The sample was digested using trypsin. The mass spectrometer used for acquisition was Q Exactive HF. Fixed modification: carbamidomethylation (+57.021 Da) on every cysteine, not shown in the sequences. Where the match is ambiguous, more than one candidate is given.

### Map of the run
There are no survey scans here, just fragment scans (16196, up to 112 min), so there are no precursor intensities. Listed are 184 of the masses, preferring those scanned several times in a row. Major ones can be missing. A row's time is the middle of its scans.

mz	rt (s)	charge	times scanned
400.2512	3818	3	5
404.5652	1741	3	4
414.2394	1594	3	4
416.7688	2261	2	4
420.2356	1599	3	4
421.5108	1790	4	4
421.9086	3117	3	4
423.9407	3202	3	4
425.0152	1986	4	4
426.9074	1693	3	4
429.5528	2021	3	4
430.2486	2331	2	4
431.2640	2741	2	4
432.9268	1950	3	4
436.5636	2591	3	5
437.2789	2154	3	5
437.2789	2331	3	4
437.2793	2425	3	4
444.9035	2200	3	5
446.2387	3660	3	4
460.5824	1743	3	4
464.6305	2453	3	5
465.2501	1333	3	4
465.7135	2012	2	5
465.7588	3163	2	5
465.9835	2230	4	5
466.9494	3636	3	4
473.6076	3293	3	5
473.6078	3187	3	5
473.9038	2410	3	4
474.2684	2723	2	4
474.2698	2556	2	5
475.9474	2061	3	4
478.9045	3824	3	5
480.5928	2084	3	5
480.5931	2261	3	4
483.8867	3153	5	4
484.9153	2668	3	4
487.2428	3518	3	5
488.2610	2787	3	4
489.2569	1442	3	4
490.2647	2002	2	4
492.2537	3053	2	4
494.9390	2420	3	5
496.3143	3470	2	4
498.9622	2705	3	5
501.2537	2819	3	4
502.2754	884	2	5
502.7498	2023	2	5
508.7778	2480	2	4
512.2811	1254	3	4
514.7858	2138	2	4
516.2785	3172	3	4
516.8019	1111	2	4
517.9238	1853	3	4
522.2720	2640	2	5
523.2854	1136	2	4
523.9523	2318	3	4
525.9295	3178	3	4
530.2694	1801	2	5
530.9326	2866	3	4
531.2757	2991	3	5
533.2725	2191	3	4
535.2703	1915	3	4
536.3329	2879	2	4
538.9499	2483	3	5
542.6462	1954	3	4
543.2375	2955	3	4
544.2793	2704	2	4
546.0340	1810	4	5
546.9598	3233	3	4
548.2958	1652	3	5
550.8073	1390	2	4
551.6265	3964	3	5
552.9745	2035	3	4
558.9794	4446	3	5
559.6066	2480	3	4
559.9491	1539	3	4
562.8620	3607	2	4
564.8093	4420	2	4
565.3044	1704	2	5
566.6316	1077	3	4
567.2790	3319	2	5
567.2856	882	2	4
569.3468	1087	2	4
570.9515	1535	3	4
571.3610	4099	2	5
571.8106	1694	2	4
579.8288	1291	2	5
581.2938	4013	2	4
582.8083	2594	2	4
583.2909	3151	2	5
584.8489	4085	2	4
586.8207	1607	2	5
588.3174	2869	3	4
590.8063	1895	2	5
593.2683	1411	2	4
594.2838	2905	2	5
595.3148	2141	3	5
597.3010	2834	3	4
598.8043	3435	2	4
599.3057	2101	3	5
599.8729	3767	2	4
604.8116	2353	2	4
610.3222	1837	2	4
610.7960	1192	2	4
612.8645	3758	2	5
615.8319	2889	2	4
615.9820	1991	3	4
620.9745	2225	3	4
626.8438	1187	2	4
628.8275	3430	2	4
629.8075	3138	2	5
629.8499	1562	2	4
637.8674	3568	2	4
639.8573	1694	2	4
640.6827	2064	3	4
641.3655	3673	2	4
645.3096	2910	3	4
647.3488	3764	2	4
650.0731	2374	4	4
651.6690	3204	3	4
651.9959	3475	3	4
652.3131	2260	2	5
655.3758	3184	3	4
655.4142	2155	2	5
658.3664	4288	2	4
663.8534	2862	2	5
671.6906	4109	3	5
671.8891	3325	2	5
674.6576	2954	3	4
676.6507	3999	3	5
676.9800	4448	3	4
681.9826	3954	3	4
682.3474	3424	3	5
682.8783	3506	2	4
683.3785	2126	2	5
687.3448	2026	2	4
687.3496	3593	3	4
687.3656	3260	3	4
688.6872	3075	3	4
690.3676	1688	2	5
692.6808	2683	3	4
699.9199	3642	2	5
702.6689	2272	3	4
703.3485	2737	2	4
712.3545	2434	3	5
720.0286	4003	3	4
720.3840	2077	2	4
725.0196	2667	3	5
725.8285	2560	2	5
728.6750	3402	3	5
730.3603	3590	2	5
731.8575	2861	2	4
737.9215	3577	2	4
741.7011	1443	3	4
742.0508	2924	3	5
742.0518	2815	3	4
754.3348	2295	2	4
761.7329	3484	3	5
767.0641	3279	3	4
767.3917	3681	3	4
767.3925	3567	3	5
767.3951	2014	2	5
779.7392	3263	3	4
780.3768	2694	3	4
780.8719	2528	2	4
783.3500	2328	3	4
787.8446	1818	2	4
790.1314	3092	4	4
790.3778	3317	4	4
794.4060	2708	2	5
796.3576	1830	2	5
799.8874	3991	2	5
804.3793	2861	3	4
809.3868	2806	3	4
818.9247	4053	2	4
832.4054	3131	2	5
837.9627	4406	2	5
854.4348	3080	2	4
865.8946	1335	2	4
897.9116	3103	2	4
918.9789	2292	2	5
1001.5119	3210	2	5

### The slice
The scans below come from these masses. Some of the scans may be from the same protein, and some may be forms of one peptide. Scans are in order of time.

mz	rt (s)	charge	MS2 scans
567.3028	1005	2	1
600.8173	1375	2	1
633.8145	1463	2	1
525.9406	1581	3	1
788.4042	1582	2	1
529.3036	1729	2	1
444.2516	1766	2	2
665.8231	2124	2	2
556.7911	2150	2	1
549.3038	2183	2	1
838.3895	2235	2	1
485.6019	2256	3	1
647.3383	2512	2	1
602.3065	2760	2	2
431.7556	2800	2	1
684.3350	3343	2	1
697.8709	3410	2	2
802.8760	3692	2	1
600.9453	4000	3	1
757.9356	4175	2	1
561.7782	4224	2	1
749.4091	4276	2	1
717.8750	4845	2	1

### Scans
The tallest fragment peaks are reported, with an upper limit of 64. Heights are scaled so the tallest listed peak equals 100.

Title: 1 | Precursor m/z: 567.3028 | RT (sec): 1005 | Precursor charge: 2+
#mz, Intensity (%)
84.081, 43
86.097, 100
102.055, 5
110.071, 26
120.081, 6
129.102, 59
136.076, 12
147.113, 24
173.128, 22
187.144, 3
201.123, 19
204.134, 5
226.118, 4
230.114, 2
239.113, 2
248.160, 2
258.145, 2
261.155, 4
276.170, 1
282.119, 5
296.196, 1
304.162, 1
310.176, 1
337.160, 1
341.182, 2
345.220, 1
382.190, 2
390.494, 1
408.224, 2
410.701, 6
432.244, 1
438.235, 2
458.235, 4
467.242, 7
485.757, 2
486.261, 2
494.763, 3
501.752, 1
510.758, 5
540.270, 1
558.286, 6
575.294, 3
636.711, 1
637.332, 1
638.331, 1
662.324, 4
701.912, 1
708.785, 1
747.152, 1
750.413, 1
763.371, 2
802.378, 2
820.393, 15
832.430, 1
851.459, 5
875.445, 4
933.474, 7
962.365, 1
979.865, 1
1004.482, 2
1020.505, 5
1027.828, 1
Matched peaks: {"K-NH3 immonium": 84.081, "L/I immonium": 86.097, "H immonium": 110.071, "y1-H2O": 129.102, "Y immonium": 136.076, "y1": 147.113, "a2": 173.128, "b2": 201.123, "int(SIG)": 258.145, "int(SHG)": 282.119, "b3-H2O": 296.196, "y2": 310.176, "y7++": 382.190, "y8++": 410.701, "y4": 438.235, "y9-H2O++": 458.235, "y9++": 467.242, "y10-H2O++": 501.752, "y10++": 510.758, "y5": 575.294, "y6": 662.324, "y7": 763.371, "y8-H2O": 802.378, "y8": 820.393, "y9": 933.474, "y10": 1020.505}
Interpretation: ISIGTSHGAYK (prob. 0.99)

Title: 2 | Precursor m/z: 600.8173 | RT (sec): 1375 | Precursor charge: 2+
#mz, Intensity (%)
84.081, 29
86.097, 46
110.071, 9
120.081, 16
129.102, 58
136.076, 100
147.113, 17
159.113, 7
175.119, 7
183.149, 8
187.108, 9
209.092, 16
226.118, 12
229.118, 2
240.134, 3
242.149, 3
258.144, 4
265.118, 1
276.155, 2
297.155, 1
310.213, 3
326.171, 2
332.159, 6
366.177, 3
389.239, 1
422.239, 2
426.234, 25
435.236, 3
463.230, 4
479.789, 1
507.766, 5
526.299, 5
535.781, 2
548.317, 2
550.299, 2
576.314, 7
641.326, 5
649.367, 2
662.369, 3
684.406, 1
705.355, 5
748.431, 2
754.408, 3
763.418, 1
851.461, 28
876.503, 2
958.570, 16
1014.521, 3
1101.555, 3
Matched peaks: {"K-NH3 immonium": 84.081, "L/I immonium": 86.097, "H immonium": 110.071, "y1-H2O": 129.102, "Y immonium": 136.076, "y1": 147.113, "a2": 159.113, "b2": 187.108, "int(ID)": 229.118, "y2-H2O": 258.144, "y2": 276.155, "int(PID)": 326.171, "b3-H2O": 332.159, "int(IDH)": 366.177, "y3": 389.239, "y7++": 426.234, "int(PIDH)": 463.230, "y8++": 507.766, "y4": 526.299, "int(PIDHI)": 576.314, "y5": 641.326, "int(PIDHIE)": 705.355, "y6": 754.408, "y7": 851.461, "y8": 1014.521, "y9": 1101.555}
Interpretation: VSYPIDHIEK (prob. 0.99)

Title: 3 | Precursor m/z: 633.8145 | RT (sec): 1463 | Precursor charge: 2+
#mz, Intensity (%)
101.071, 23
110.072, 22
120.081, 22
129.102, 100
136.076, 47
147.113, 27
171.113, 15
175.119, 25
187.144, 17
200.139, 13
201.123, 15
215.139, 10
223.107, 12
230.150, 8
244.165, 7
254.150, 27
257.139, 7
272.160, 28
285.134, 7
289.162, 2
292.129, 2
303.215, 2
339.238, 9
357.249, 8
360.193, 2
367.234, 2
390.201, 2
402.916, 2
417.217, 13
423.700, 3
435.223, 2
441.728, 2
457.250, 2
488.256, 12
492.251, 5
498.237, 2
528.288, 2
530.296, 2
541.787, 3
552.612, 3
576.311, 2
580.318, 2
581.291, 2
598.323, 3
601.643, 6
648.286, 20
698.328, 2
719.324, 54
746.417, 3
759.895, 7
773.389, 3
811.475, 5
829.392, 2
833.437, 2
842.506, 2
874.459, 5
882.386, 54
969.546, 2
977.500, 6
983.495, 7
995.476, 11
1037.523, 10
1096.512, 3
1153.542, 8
Matched peaks: {"Y immonium": 136.076, "b2": 171.113, "y1": 175.119, "int(TI-CO)": 187.144, "int(TI)": 215.139, "a3": 244.165, "b3-H2O": 254.150, "b3": 272.160, "y2": 289.162, "y3": 360.193, "b4-H2O": 367.234, "y4": 417.217, "int(GTIY)": 435.223, "y5": 488.256, "y9++": 498.237, "b5-H2O": 530.296, "y6": 648.286, "y7": 719.324, "y8": 882.386, "y9": 995.476, "y10": 1096.512, "y11": 1153.542}
Interpretation: LGTIYACAGANR (prob. 0.45); alternatively IGTIYACAGANR (prob. 0.45)
The I/L forms fit the peaks equally well.

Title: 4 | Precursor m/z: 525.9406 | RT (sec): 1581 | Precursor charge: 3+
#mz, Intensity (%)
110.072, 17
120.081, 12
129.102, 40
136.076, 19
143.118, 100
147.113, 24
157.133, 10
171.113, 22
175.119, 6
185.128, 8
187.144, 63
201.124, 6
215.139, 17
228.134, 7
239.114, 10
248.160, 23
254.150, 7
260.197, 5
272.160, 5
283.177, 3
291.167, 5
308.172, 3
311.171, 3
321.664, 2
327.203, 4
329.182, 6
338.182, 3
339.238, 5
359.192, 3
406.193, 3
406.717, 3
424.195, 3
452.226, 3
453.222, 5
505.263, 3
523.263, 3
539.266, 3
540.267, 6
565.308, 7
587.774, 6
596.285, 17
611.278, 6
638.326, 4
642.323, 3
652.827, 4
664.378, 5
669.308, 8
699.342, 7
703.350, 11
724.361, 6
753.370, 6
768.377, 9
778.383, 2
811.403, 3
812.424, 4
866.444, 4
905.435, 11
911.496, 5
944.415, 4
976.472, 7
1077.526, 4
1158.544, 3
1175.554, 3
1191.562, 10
Matched peaks: {"H immonium": 110.072, "y1-H2O": 129.102, "Y immonium": 136.076, "a2": 143.118, "y1": 147.113, "b2": 171.113, "int(IT-CO)": 187.144, "int(IT)": 215.139, "int(IN)": 228.134, "y2": 248.160, "b3-H2O": 254.150, "b3": 272.160, "int(AHV)": 308.172, "int(TIN-H2O)": 311.171, "int(TIN)": 329.182, "y3-H2O": 359.192, "int(NTAH)": 424.195, "y7++": 453.222, "y9++": 539.266, "y4": 540.267, "y10-NH3++": 587.774, "y10++": 596.285, "y11++": 652.827, "y5": 669.308, "y12++": 703.350, "y6": 768.377, "y7": 905.435, "y8": 976.472, "y9": 1077.526, "y10": 1191.562}
Interpretation: GITINTAHVEYETK (prob. 0.99)

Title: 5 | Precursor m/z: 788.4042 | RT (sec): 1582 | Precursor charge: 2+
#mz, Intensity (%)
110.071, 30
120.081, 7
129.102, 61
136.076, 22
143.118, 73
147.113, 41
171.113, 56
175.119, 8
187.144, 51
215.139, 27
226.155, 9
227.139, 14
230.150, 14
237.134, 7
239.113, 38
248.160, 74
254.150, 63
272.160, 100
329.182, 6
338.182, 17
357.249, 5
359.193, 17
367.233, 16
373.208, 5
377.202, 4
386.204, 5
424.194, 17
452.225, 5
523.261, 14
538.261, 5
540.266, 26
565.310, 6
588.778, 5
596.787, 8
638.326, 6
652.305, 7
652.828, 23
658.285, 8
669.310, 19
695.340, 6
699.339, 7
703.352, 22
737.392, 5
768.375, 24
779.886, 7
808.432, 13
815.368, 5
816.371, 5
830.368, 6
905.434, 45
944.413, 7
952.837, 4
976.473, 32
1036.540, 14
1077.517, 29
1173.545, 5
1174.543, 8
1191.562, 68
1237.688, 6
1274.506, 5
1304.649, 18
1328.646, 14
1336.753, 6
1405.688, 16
The same neutral mass as scan 4, at another charge and at about the same time. Shared peaks include scan 4's y5, y6, y7, y8, y9, y10, y11++ and y12++.
Matched peaks: {"H immonium": 110.071, "y1-H2O": 129.102, "Y immonium": 136.076, "a2": 143.118, "y1": 147.113, "b2": 171.113, "int(IT-CO)": 187.144, "int(IT)": 215.139, "y2-H2O": 230.150, "int(HV)": 237.134, "y2": 248.160, "b3-H2O": 254.150, "b3": 272.160, "int(TIN)": 329.182, "y3-H2O": 359.193, "b4-H2O": 367.233, "y3": 377.202, "int(NTAH)": 424.194, "y4": 540.266, "y11++": 652.828, "y5": 669.310, "y12++": 703.352, "y6": 768.375, "precursor-NH3++": 779.886, "b8": 808.432, "y7": 905.434, "y8": 976.473, "b10": 1036.540, "y9": 1077.517, "y10-H2O": 1173.545, "y10-NH3": 1174.543, "y10": 1191.562, "y11": 1304.649, "b12": 1328.646, "y12": 1405.688}
Interpretation: GITINTAHVEYETK (prob. 0.99)

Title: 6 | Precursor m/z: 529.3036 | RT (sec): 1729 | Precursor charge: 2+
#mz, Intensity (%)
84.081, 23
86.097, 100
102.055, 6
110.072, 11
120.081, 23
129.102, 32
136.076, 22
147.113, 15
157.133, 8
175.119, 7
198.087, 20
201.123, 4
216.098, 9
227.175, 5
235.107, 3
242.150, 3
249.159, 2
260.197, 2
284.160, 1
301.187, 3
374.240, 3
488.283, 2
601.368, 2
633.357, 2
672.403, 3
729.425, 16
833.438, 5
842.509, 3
Matched peaks: {"K-NH3 immonium": 84.081, "L/I immonium": 86.097, "y1-H2O": 129.102, "y1": 147.113, "b3-H2O": 198.087, "y2-NH3": 201.123, "b3": 216.098, "int(ALG)": 242.150, "y6++": 301.187, "y4": 374.240, "y5": 488.283, "y6": 601.368, "y7": 672.403, "y8": 729.425, "y9": 842.509}
Interpretation: GSALGALNGVAK (prob. 0.99)

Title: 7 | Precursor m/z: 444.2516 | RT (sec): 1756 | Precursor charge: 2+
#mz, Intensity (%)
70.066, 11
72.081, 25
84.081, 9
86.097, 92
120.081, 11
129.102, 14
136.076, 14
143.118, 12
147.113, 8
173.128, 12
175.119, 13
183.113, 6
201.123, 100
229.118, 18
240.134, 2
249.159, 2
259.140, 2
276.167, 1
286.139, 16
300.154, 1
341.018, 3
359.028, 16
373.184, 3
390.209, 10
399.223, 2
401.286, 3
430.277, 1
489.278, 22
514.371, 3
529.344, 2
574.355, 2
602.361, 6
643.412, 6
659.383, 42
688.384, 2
Matched peaks: {"V immonium": 72.081, "L/I immonium": 86.097, "y1": 175.119, "a2": 201.123, "b2": 229.118, "y2-NH3": 259.140, "y2": 276.167, "b3": 286.139, "y3-NH3": 373.184, "y3": 390.209, "b4": 399.223, "y4": 489.278, "y5": 602.361, "y6": 659.383}
Interpretation: DLGLVNTR (prob. 0.90)

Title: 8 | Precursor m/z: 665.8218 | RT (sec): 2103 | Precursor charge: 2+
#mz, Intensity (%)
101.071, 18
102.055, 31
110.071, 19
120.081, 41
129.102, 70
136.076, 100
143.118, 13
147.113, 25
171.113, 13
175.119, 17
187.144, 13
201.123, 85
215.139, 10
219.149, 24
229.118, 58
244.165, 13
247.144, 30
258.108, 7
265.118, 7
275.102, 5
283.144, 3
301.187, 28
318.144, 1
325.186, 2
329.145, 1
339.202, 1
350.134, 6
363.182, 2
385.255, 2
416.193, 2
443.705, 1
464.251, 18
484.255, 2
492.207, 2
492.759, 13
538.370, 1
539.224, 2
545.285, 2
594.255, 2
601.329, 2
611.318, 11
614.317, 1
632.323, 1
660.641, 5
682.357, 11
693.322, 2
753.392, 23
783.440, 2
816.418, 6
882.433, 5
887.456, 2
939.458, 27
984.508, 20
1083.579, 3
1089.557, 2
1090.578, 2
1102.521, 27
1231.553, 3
Matched peaks: {"E immonium": 102.055, "F immonium": 120.081, "y1-H2O": 129.102, "Y immonium": 136.076, "y1": 147.113, "a2": 201.123, "b2": 229.118, "y2": 244.165, "int(GEA)": 258.108, "y3": 301.187, "int(YGP)": 318.144, "int(GEAA)": 329.145, "int(EYG)": 350.134, "y4": 464.251, "y5": 611.318, "y6": 682.357, "y7": 753.392, "y8": 882.433, "y9": 939.458, "y10": 1102.521, "y11": 1231.553}
Interpretation: VEYGEAAFYGPK (prob. 0.99)

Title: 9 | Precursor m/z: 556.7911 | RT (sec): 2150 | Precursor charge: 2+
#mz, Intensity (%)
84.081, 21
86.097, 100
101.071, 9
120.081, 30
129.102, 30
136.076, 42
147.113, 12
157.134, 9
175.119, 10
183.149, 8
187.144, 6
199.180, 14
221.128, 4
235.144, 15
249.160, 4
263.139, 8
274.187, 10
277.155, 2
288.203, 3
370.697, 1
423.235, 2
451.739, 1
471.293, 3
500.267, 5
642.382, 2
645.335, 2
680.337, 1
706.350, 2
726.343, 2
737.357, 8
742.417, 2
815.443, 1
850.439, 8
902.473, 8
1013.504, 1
Matched peaks: {"L/I immonium": 86.097, "F immonium": 120.081, "Y immonium": 136.076, "y1": 175.119, "a2": 235.144, "int(YL-CO)": 249.160, "b2": 263.139, "int(YL)": 277.155, "y3": 423.235, "y6": 680.337, "y7": 737.357, "y8": 850.439, "y9": 1013.504}
Interpretation: VYLGAADTFR (prob. 0.99)

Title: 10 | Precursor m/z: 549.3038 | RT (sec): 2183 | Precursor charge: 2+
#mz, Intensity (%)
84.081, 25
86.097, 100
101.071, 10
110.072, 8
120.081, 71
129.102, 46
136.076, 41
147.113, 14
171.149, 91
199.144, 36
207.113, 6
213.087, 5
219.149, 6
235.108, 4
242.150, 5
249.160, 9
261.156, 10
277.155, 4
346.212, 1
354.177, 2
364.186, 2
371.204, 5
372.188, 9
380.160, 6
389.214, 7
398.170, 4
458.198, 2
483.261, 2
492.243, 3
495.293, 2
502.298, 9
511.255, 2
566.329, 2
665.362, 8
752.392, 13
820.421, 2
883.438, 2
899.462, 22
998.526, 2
Matched peaks: {"K-NH3 immonium": 84.081, "L/I immonium": 86.097, "Q immonium": 101.071, "F immonium": 120.081, "y1-H2O": 129.102, "Y immonium": 136.076, "y1": 147.113, "a2": 171.149, "b2": 199.144, "int(FS-CO)": 207.113, "int(FS)": 235.108, "int(LQ)": 242.150, "int(YL-CO)": 249.160, "y2": 261.156, "int(YL)": 277.155, "b3": 346.212, "int(SYL)": 364.186, "y3-H2O": 371.204, "y3-NH3": 372.188, "int(FSY-H2O)": 380.160, "y3": 389.214, "int(FSY)": 398.170, "int(SYLQ)": 492.243, "y4": 502.298, "int(FSYL)": 511.255, "y5": 665.362, "y6": 752.392, "b7-NH3": 820.421, "y7": 899.462, "y8": 998.526}
Interpretation: VVFSYLQNK (prob. 0.99)

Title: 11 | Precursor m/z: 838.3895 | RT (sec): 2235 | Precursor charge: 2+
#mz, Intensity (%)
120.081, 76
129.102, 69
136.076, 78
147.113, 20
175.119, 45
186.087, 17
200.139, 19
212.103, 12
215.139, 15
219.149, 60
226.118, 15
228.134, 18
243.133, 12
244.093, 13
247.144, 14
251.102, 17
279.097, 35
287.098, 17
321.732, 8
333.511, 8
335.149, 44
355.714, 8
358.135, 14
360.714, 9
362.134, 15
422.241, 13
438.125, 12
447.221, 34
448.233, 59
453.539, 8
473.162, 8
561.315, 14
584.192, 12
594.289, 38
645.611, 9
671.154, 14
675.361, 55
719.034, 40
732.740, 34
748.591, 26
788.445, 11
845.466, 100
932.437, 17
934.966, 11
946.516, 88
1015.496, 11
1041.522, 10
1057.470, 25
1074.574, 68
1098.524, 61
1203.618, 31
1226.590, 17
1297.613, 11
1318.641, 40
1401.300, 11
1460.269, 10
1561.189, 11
Matched peaks: {"y1": 175.119, "b3": 287.098, "y2": 335.149, "b4": 358.135, "y3": 448.233, "b5": 473.162, "y4": 561.315, "b6-H2O": 584.192, "y5": 675.361, "y6": 788.445, "y7": 845.466, "y8": 946.516, "y9": 1074.574, "y10": 1203.618, "y11": 1318.641}
Interpretation: GDNADEQTGINIICR (prob. 0.99)

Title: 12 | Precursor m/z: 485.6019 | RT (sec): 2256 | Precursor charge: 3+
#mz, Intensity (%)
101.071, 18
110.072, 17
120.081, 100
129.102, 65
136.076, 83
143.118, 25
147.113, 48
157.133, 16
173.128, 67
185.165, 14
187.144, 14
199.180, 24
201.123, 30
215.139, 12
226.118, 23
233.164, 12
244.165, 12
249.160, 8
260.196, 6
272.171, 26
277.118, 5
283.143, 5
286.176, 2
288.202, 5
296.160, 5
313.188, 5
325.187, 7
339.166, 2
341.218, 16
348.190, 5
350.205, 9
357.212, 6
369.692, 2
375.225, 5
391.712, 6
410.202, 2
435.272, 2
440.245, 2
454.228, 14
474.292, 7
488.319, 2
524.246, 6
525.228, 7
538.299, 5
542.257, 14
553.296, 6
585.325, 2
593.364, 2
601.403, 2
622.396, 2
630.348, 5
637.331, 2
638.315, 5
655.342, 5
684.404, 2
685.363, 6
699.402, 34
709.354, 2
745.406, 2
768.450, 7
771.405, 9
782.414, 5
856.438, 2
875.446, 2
Matched peaks: {"a1": 101.071, "y1-H2O": 129.102, "y1": 147.113, "b3-NH3": 296.160, "b3": 313.188, "int(PQV)": 325.187, "y6++": 350.205, "y3-H2O": 357.212, "y3": 375.225, "b4-H2O": 410.202, "int(PQVE)": 454.228, "y4": 474.292, "b5-H2O": 524.246, "b5-NH3": 525.228, "b5": 542.257, "int(PQVEV)": 553.296, "y5-NH3": 585.325, "b6-H2O": 637.331, "b6-NH3": 638.315, "b6": 655.342, "y6": 699.402}
Interpretation: QALDNITPQVEVK (prob. 0.99)

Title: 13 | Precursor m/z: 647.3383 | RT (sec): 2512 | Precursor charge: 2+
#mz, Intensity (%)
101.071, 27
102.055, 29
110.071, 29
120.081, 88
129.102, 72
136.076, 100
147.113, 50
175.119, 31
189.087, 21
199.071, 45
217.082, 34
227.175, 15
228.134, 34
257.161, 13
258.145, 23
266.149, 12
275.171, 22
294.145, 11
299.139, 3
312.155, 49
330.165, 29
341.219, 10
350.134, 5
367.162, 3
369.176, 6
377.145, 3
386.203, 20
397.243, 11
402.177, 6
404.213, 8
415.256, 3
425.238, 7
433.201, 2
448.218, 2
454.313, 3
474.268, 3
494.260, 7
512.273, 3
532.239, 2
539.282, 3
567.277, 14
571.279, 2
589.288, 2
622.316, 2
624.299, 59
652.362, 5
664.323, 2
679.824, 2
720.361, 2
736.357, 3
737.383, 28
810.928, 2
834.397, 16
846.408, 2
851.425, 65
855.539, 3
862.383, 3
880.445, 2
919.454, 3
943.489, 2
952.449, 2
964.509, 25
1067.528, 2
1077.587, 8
Matched peaks: {"Q immonium": 101.071, "E immonium": 102.055, "y1-H2O": 129.102, "Y immonium": 136.076, "y1": 147.113, "a2": 189.087, "b2-H2O": 199.071, "b2": 217.082, "int(LL)": 227.175, "int(LN)": 228.134, "b3-H2O": 312.155, "b3": 330.165, "int(LLN)": 341.219, "int(GEY)": 350.134, "b4-H2O": 425.238, "b5-H2O": 539.282, "y5": 624.299, "b6-H2O": 652.362, "y6-NH3": 720.361, "y6": 737.383, "y7-NH3": 834.397, "y7": 851.425, "y8": 964.509, "y9": 1077.587}
Interpretation: TDLLNLQGEYK (prob. 0.95)

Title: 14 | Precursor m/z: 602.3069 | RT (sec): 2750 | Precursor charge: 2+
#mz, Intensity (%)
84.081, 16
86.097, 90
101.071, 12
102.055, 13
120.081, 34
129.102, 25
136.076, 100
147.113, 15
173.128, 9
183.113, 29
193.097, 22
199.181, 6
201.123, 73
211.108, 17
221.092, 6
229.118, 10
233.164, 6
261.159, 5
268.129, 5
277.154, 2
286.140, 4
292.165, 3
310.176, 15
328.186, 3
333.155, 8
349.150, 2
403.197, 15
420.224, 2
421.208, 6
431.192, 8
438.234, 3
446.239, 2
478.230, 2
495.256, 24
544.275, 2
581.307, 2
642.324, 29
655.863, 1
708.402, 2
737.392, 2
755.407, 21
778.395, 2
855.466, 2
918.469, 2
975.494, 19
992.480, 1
Matched peaks: {"K-NH3 immonium": 84.081, "L/I immonium": 86.097, "Q immonium": 101.071, "a1": 102.055, "F immonium": 120.081, "y1-H2O": 129.102, "Y immonium": 136.076, "y1": 147.113, "int(GY-CO)": 193.097, "a2": 201.123, "b2-H2O": 211.108, "int(GY)": 221.092, "b2": 229.118, "int(LF-CO)": 233.164, "int(LF)": 261.159, "b3-H2O": 268.129, "int(YL)": 277.154, "b3": 286.140, "y2-H2O": 292.165, "y2": 310.176, "int(FGQ)": 333.155, "int(GQY)": 349.150, "y3-H2O": 420.224, "y3-NH3": 421.208, "b4-H2O": 431.192, "y3": 438.234, "int(LFGQ)": 446.239, "y4-NH3": 478.230, "y4": 495.256, "b5-H2O": 544.275, "y5": 642.324, "y6": 755.407, "y7": 918.469, "y8": 975.494}
Interpretation: EVGYLFGQYK (prob. 0.99)

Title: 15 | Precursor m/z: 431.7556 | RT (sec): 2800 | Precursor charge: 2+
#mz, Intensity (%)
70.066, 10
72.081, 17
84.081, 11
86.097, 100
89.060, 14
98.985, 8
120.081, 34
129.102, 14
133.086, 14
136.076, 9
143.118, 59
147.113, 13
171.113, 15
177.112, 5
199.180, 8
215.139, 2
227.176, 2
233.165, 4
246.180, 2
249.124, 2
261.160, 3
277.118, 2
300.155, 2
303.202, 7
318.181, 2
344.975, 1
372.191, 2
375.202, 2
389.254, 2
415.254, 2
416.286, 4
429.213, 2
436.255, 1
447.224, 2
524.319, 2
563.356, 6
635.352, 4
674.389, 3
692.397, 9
Matched peaks: {"V immonium": 72.081, "K-NH3 immonium": 84.081, "L/I immonium": 86.097, "F immonium": 120.081, "y1-H2O": 129.102, "a2": 143.118, "y1": 147.113, "b2": 171.113, "int(FL-CO)": 233.165, "y2": 246.180, "int(EF-CO)": 249.124, "int(FL)": 261.160, "int(EF)": 277.118, "b3": 300.155, "y3": 303.202, "int(FLG)": 318.181, "y4": 416.286, "b4-H2O": 429.213, "b4": 447.224, "y5": 563.356, "y6-H2O": 674.389, "y6": 692.397}
Interpretation: GLEFLGVK (prob. 0.99)

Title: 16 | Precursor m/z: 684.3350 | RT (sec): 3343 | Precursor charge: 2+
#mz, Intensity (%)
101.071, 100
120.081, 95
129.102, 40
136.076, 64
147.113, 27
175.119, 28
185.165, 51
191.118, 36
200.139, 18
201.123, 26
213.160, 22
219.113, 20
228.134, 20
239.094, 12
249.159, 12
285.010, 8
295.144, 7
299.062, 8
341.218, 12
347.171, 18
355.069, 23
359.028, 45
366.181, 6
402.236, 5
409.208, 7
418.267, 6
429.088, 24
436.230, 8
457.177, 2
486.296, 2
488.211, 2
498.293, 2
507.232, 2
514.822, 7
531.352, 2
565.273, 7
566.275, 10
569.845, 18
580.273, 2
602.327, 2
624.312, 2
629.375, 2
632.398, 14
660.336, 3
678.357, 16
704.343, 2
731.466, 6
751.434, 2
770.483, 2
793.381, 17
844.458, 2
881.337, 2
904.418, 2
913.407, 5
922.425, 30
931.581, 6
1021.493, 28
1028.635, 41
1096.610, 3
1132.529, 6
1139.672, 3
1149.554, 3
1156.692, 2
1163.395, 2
Matched peaks: {"Q immonium": 101.071, "F immonium": 120.081, "y1": 175.119, "a2": 191.118, "b2": 219.113, "b3": 347.171, "y3": 436.230, "y4": 565.273, "y9-H2O++": 566.275, "y5": 678.357, "y6": 793.381, "y7-H2O": 904.418, "y7": 922.425, "y8": 1021.493, "y9-NH3": 1132.529, "y9": 1149.554}
Interpretation: AFQVEDLENFR (prob. 0.99)

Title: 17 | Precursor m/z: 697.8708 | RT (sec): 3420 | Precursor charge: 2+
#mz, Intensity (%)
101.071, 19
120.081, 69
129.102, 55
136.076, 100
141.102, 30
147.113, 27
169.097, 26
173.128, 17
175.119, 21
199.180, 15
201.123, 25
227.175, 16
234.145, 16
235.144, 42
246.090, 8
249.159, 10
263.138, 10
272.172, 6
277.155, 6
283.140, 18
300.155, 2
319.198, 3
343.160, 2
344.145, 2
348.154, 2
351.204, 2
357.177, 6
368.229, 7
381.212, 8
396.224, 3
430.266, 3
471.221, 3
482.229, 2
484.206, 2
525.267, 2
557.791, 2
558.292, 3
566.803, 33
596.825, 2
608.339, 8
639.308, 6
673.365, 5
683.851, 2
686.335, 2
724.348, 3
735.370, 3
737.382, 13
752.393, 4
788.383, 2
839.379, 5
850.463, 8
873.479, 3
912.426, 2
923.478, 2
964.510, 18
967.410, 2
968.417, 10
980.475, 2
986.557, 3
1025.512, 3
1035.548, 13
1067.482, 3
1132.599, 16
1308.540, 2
Matched peaks: {"F immonium": 120.081, "y1-H2O": 129.102, "Y immonium": 136.076, "int(PA-CO)": 141.102, "y1": 147.113, "int(PA)": 169.097, "y2": 234.145, "a2": 235.144, "b2": 263.138, "int(PAN)": 283.140, "int(NIE)": 357.177, "y3": 381.212, "int(PANI)": 396.224, "int(NIEN)": 471.221, "int(PANIE)": 525.267, "y10-NH3++": 558.292, "y10++": 566.803, "y5": 608.339, "int(PANIEN)": 639.308, "y6": 737.382, "y7": 850.463, "y8": 964.510, "y9": 1035.548, "y10": 1132.599}
Interpretation: YVPANIENIFSK (prob. 0.99)

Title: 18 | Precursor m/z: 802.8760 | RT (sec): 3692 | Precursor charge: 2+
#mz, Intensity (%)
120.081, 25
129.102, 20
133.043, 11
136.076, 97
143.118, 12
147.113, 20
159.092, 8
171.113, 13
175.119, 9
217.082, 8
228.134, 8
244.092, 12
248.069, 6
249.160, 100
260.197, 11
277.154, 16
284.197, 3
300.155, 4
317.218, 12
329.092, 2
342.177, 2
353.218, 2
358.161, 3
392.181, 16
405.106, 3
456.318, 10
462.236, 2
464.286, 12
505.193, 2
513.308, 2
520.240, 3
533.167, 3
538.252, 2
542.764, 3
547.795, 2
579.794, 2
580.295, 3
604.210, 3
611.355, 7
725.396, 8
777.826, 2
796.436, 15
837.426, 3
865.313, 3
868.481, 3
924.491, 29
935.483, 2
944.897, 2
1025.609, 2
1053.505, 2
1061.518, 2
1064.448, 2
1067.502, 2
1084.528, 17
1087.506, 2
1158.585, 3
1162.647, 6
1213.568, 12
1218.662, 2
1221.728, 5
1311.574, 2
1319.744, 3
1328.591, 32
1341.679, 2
Matched peaks: {"F immonium": 120.081, "y1-H2O": 129.102, "C(cam) immonium": 133.043, "Y immonium": 136.076, "int(GI-CO)": 143.118, "y1": 147.113, "int(GI)": 171.113, "a2": 249.160, "y2": 260.197, "b2": 277.154, "y3": 317.218, "int(IDE)": 358.161, "b3": 392.181, "int(DEC)": 405.106, "y4": 464.286, "y10++": 542.764, "y5": 611.355, "y6": 725.396, "y7": 796.436, "y9": 924.491, "y10-NH3": 1067.502, "y10": 1084.528, "y11": 1213.568, "y12-NH3": 1311.574, "y12": 1328.591}
Interpretation: YIDECGAANFFGIK (prob. 0.99)

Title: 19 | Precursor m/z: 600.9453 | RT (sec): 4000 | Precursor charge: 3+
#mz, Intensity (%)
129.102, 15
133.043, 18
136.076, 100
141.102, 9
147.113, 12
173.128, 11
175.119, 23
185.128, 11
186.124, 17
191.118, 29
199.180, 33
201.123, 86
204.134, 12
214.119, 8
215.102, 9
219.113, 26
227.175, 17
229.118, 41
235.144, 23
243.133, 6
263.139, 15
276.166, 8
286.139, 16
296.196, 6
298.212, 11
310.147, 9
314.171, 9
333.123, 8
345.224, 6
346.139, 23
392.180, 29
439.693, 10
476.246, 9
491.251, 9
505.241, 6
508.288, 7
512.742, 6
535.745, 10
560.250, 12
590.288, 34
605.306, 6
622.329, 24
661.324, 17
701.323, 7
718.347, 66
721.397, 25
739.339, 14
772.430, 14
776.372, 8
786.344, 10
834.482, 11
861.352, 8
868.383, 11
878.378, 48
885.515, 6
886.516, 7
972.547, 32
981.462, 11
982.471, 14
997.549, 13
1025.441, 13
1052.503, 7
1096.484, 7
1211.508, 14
Matched peaks: {"C(cam) immonium": 133.043, "Y immonium": 136.076, "y1": 175.119, "int(AF-CO)": 191.118, "a2": 201.123, "int(VD)": 215.102, "int(AF)": 219.113, "b2": 229.118, "int(YV-CO)": 235.144, "int(YV)": 263.139, "y2": 276.166, "int(VDA)": 286.139, "int(VVD)": 314.171, "b3": 392.180, "y8++": 439.693, "y4": 476.246, "b4": 491.251, "y5": 590.288, "y6": 661.324, "y7-NH3": 701.323, "y7": 718.347, "y8-NH3": 861.352, "y8": 878.378, "y9": 1025.441, "y10": 1096.484, "y11": 1211.508}
Interpretation: N(+0.98)LYVVDAFCGANEATR (prob. 0.95)

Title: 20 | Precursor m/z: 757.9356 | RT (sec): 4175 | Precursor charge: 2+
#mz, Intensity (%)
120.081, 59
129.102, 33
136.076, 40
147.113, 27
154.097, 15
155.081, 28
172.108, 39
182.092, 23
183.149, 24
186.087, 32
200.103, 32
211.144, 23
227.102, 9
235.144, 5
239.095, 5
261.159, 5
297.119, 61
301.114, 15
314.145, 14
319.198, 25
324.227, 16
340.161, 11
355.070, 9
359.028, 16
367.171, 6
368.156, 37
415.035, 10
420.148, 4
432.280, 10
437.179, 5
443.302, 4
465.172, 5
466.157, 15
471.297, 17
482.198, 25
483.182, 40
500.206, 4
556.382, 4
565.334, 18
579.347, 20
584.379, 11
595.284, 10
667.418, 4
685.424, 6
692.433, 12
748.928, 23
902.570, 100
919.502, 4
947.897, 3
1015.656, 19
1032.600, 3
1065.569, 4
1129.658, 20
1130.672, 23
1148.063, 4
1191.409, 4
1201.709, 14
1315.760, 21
Matched peaks: {"F immonium": 120.081, "y1-H2O": 129.102, "y1": 147.113, "a2": 172.108, "b2-H2O": 182.092, "int(PI-CO)": 183.149, "int(AN)": 186.087, "b2": 200.103, "int(PI)": 211.144, "int(IF)": 261.159, "b3-NH3": 297.119, "b3": 314.145, "y3": 319.198, "int(PII)": 324.227, "b4-H2O": 367.171, "b4-NH3": 368.156, "y4": 432.280, "int(PIIF)": 471.297, "y5": 579.347, "int(PIIFL)": 584.379, "b6-H2O": 595.284, "int(PIIFLT)": 685.424, "y6": 692.433, "precursor-H2O++": 748.928, "y8": 902.570, "b10-H2O": 1065.569, "y10": 1130.672, "y11": 1201.709, "y12": 1315.760}
Interpretation: QANAEVPIIFLTAK (prob. 0.99)

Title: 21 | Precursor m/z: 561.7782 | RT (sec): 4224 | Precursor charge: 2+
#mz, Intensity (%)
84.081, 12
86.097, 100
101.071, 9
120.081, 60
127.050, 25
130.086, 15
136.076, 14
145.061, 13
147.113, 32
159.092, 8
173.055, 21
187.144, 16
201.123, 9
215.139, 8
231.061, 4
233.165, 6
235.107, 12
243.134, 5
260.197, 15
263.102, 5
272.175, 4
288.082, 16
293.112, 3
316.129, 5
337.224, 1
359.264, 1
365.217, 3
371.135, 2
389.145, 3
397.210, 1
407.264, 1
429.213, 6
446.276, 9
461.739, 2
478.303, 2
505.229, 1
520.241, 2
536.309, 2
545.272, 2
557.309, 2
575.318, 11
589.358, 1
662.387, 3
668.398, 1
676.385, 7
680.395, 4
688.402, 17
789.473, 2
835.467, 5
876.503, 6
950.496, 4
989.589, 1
Matched peaks: {"K-NH3 immonium": 84.081, "L/I immonium": 86.097, "F immonium": 120.081, "y1-NH3": 130.086, "a2": 145.061, "y1": 147.113, "W immonium": 159.092, "b2": 173.055, "int(LE-CO)": 215.139, "int(DD)": 231.061, "int(DF-CO)": 235.107, "int(LE)": 243.134, "y2": 260.197, "int(DF)": 263.102, "b3": 288.082, "int(EW)": 316.129, "int(LEW)": 429.213, "y3": 446.276, "int(DFLE)": 505.229, "y4-H2O": 557.309, "y4": 575.318, "y5": 688.402, "y6": 835.467, "y7": 950.496}
Interpretation: GDDFLEWIK (prob. 0.99)

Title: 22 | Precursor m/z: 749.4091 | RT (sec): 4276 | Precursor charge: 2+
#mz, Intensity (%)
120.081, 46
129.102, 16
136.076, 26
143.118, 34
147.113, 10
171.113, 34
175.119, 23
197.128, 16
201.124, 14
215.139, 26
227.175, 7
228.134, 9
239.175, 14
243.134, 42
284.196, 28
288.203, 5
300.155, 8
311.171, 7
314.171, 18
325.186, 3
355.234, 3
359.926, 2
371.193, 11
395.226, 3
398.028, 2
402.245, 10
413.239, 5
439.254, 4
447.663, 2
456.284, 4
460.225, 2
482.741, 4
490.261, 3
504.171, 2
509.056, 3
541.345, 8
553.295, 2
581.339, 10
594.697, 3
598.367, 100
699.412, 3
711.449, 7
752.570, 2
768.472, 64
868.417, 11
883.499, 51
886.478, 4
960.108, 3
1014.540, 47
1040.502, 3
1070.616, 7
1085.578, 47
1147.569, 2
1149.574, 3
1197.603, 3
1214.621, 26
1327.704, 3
Matched peaks: {"a2": 143.118, "b2": 171.113, "y1": 175.119, "int(PV)": 197.128, "int(LE-CO)": 215.139, "int(IL)": 227.175, "int(NI)": 228.134, "int(LE)": 243.134, "b3": 284.196, "y2": 288.203, "int(PVN)": 311.171, "int(LEA)": 314.171, "b4-H2O": 395.226, "y3": 402.245, "b4": 413.239, "y5-NH3": 581.339, "y5": 598.367, "y6": 711.449, "y7": 768.472, "y8": 883.499, "y9": 1014.540, "y10": 1085.578, "y11-NH3": 1197.603, "y11": 1214.621, "y12": 1327.704}
Interpretation: GILEAMDGLPVNIR (prob. 0.99)

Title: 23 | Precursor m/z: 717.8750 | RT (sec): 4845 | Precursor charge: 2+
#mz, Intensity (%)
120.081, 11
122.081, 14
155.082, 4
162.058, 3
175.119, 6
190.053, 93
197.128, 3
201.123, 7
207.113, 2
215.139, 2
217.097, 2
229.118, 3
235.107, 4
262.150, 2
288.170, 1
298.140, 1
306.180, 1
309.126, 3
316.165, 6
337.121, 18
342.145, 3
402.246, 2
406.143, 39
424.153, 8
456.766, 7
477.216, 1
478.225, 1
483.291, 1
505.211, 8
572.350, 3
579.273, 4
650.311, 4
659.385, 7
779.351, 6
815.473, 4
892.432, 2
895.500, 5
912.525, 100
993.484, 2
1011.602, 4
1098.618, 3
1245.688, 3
Matched peaks: {"F immonium": 120.081, "int(PG)": 155.082, "a1": 162.058, "y1": 175.119, "b1": 190.053, "int(VP)": 197.128, "int(FS-CO)": 207.113, "int(FS-H2O)": 217.097, "int(FS)": 235.107, "a2": 309.126, "b2": 337.121, "y3": 402.246, "b3-H2O": 406.143, "b3": 424.153, "y9++": 456.766, "b4-H2O": 505.211, "y5": 572.350, "y6": 659.385, "y8": 815.473, "y9-NH3": 895.500, "y9": 912.525, "y10": 1011.602, "y11": 1098.618, "y12": 1245.688}
Interpretation: (+42.01)-M(+15.99)FSVPGVSGILNR (prob. 0.99)

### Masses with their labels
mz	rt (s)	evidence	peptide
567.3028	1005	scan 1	ISIGTSHGAYK
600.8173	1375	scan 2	VSYPIDHIEK
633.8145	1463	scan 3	LGTIYACAGANR (I or L uncertain)
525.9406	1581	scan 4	GITINTAHVEYETK
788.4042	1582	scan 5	GITINTAHVEYETK
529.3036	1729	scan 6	GSALGALNGVAK
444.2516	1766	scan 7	DLGLVNTR
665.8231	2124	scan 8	VEYGEAAFYGPK
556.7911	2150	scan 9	VYLGAADTFR
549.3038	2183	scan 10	VVFSYLQNK
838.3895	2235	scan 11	GDNADEQTGINIICR
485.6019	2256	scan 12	QALDNITPQVEVK
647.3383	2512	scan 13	TDLLNLQGEYK
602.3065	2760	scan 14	EVGYLFGQYK
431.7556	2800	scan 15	GLEFLGVK
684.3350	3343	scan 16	AFQVEDLENFR
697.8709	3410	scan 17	YVPANIENIFSK
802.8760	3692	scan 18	YIDECGAANFFGIK
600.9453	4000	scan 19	N(+0.98)LYVVDAFCGANEATR
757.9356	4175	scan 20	QANAEVPIIFLTAK
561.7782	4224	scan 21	GDDFLEWIK
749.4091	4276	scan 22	GILEAMDGLPVNIR
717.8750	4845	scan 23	(+42.01)-M(+15.99)FSVPGVSGILNR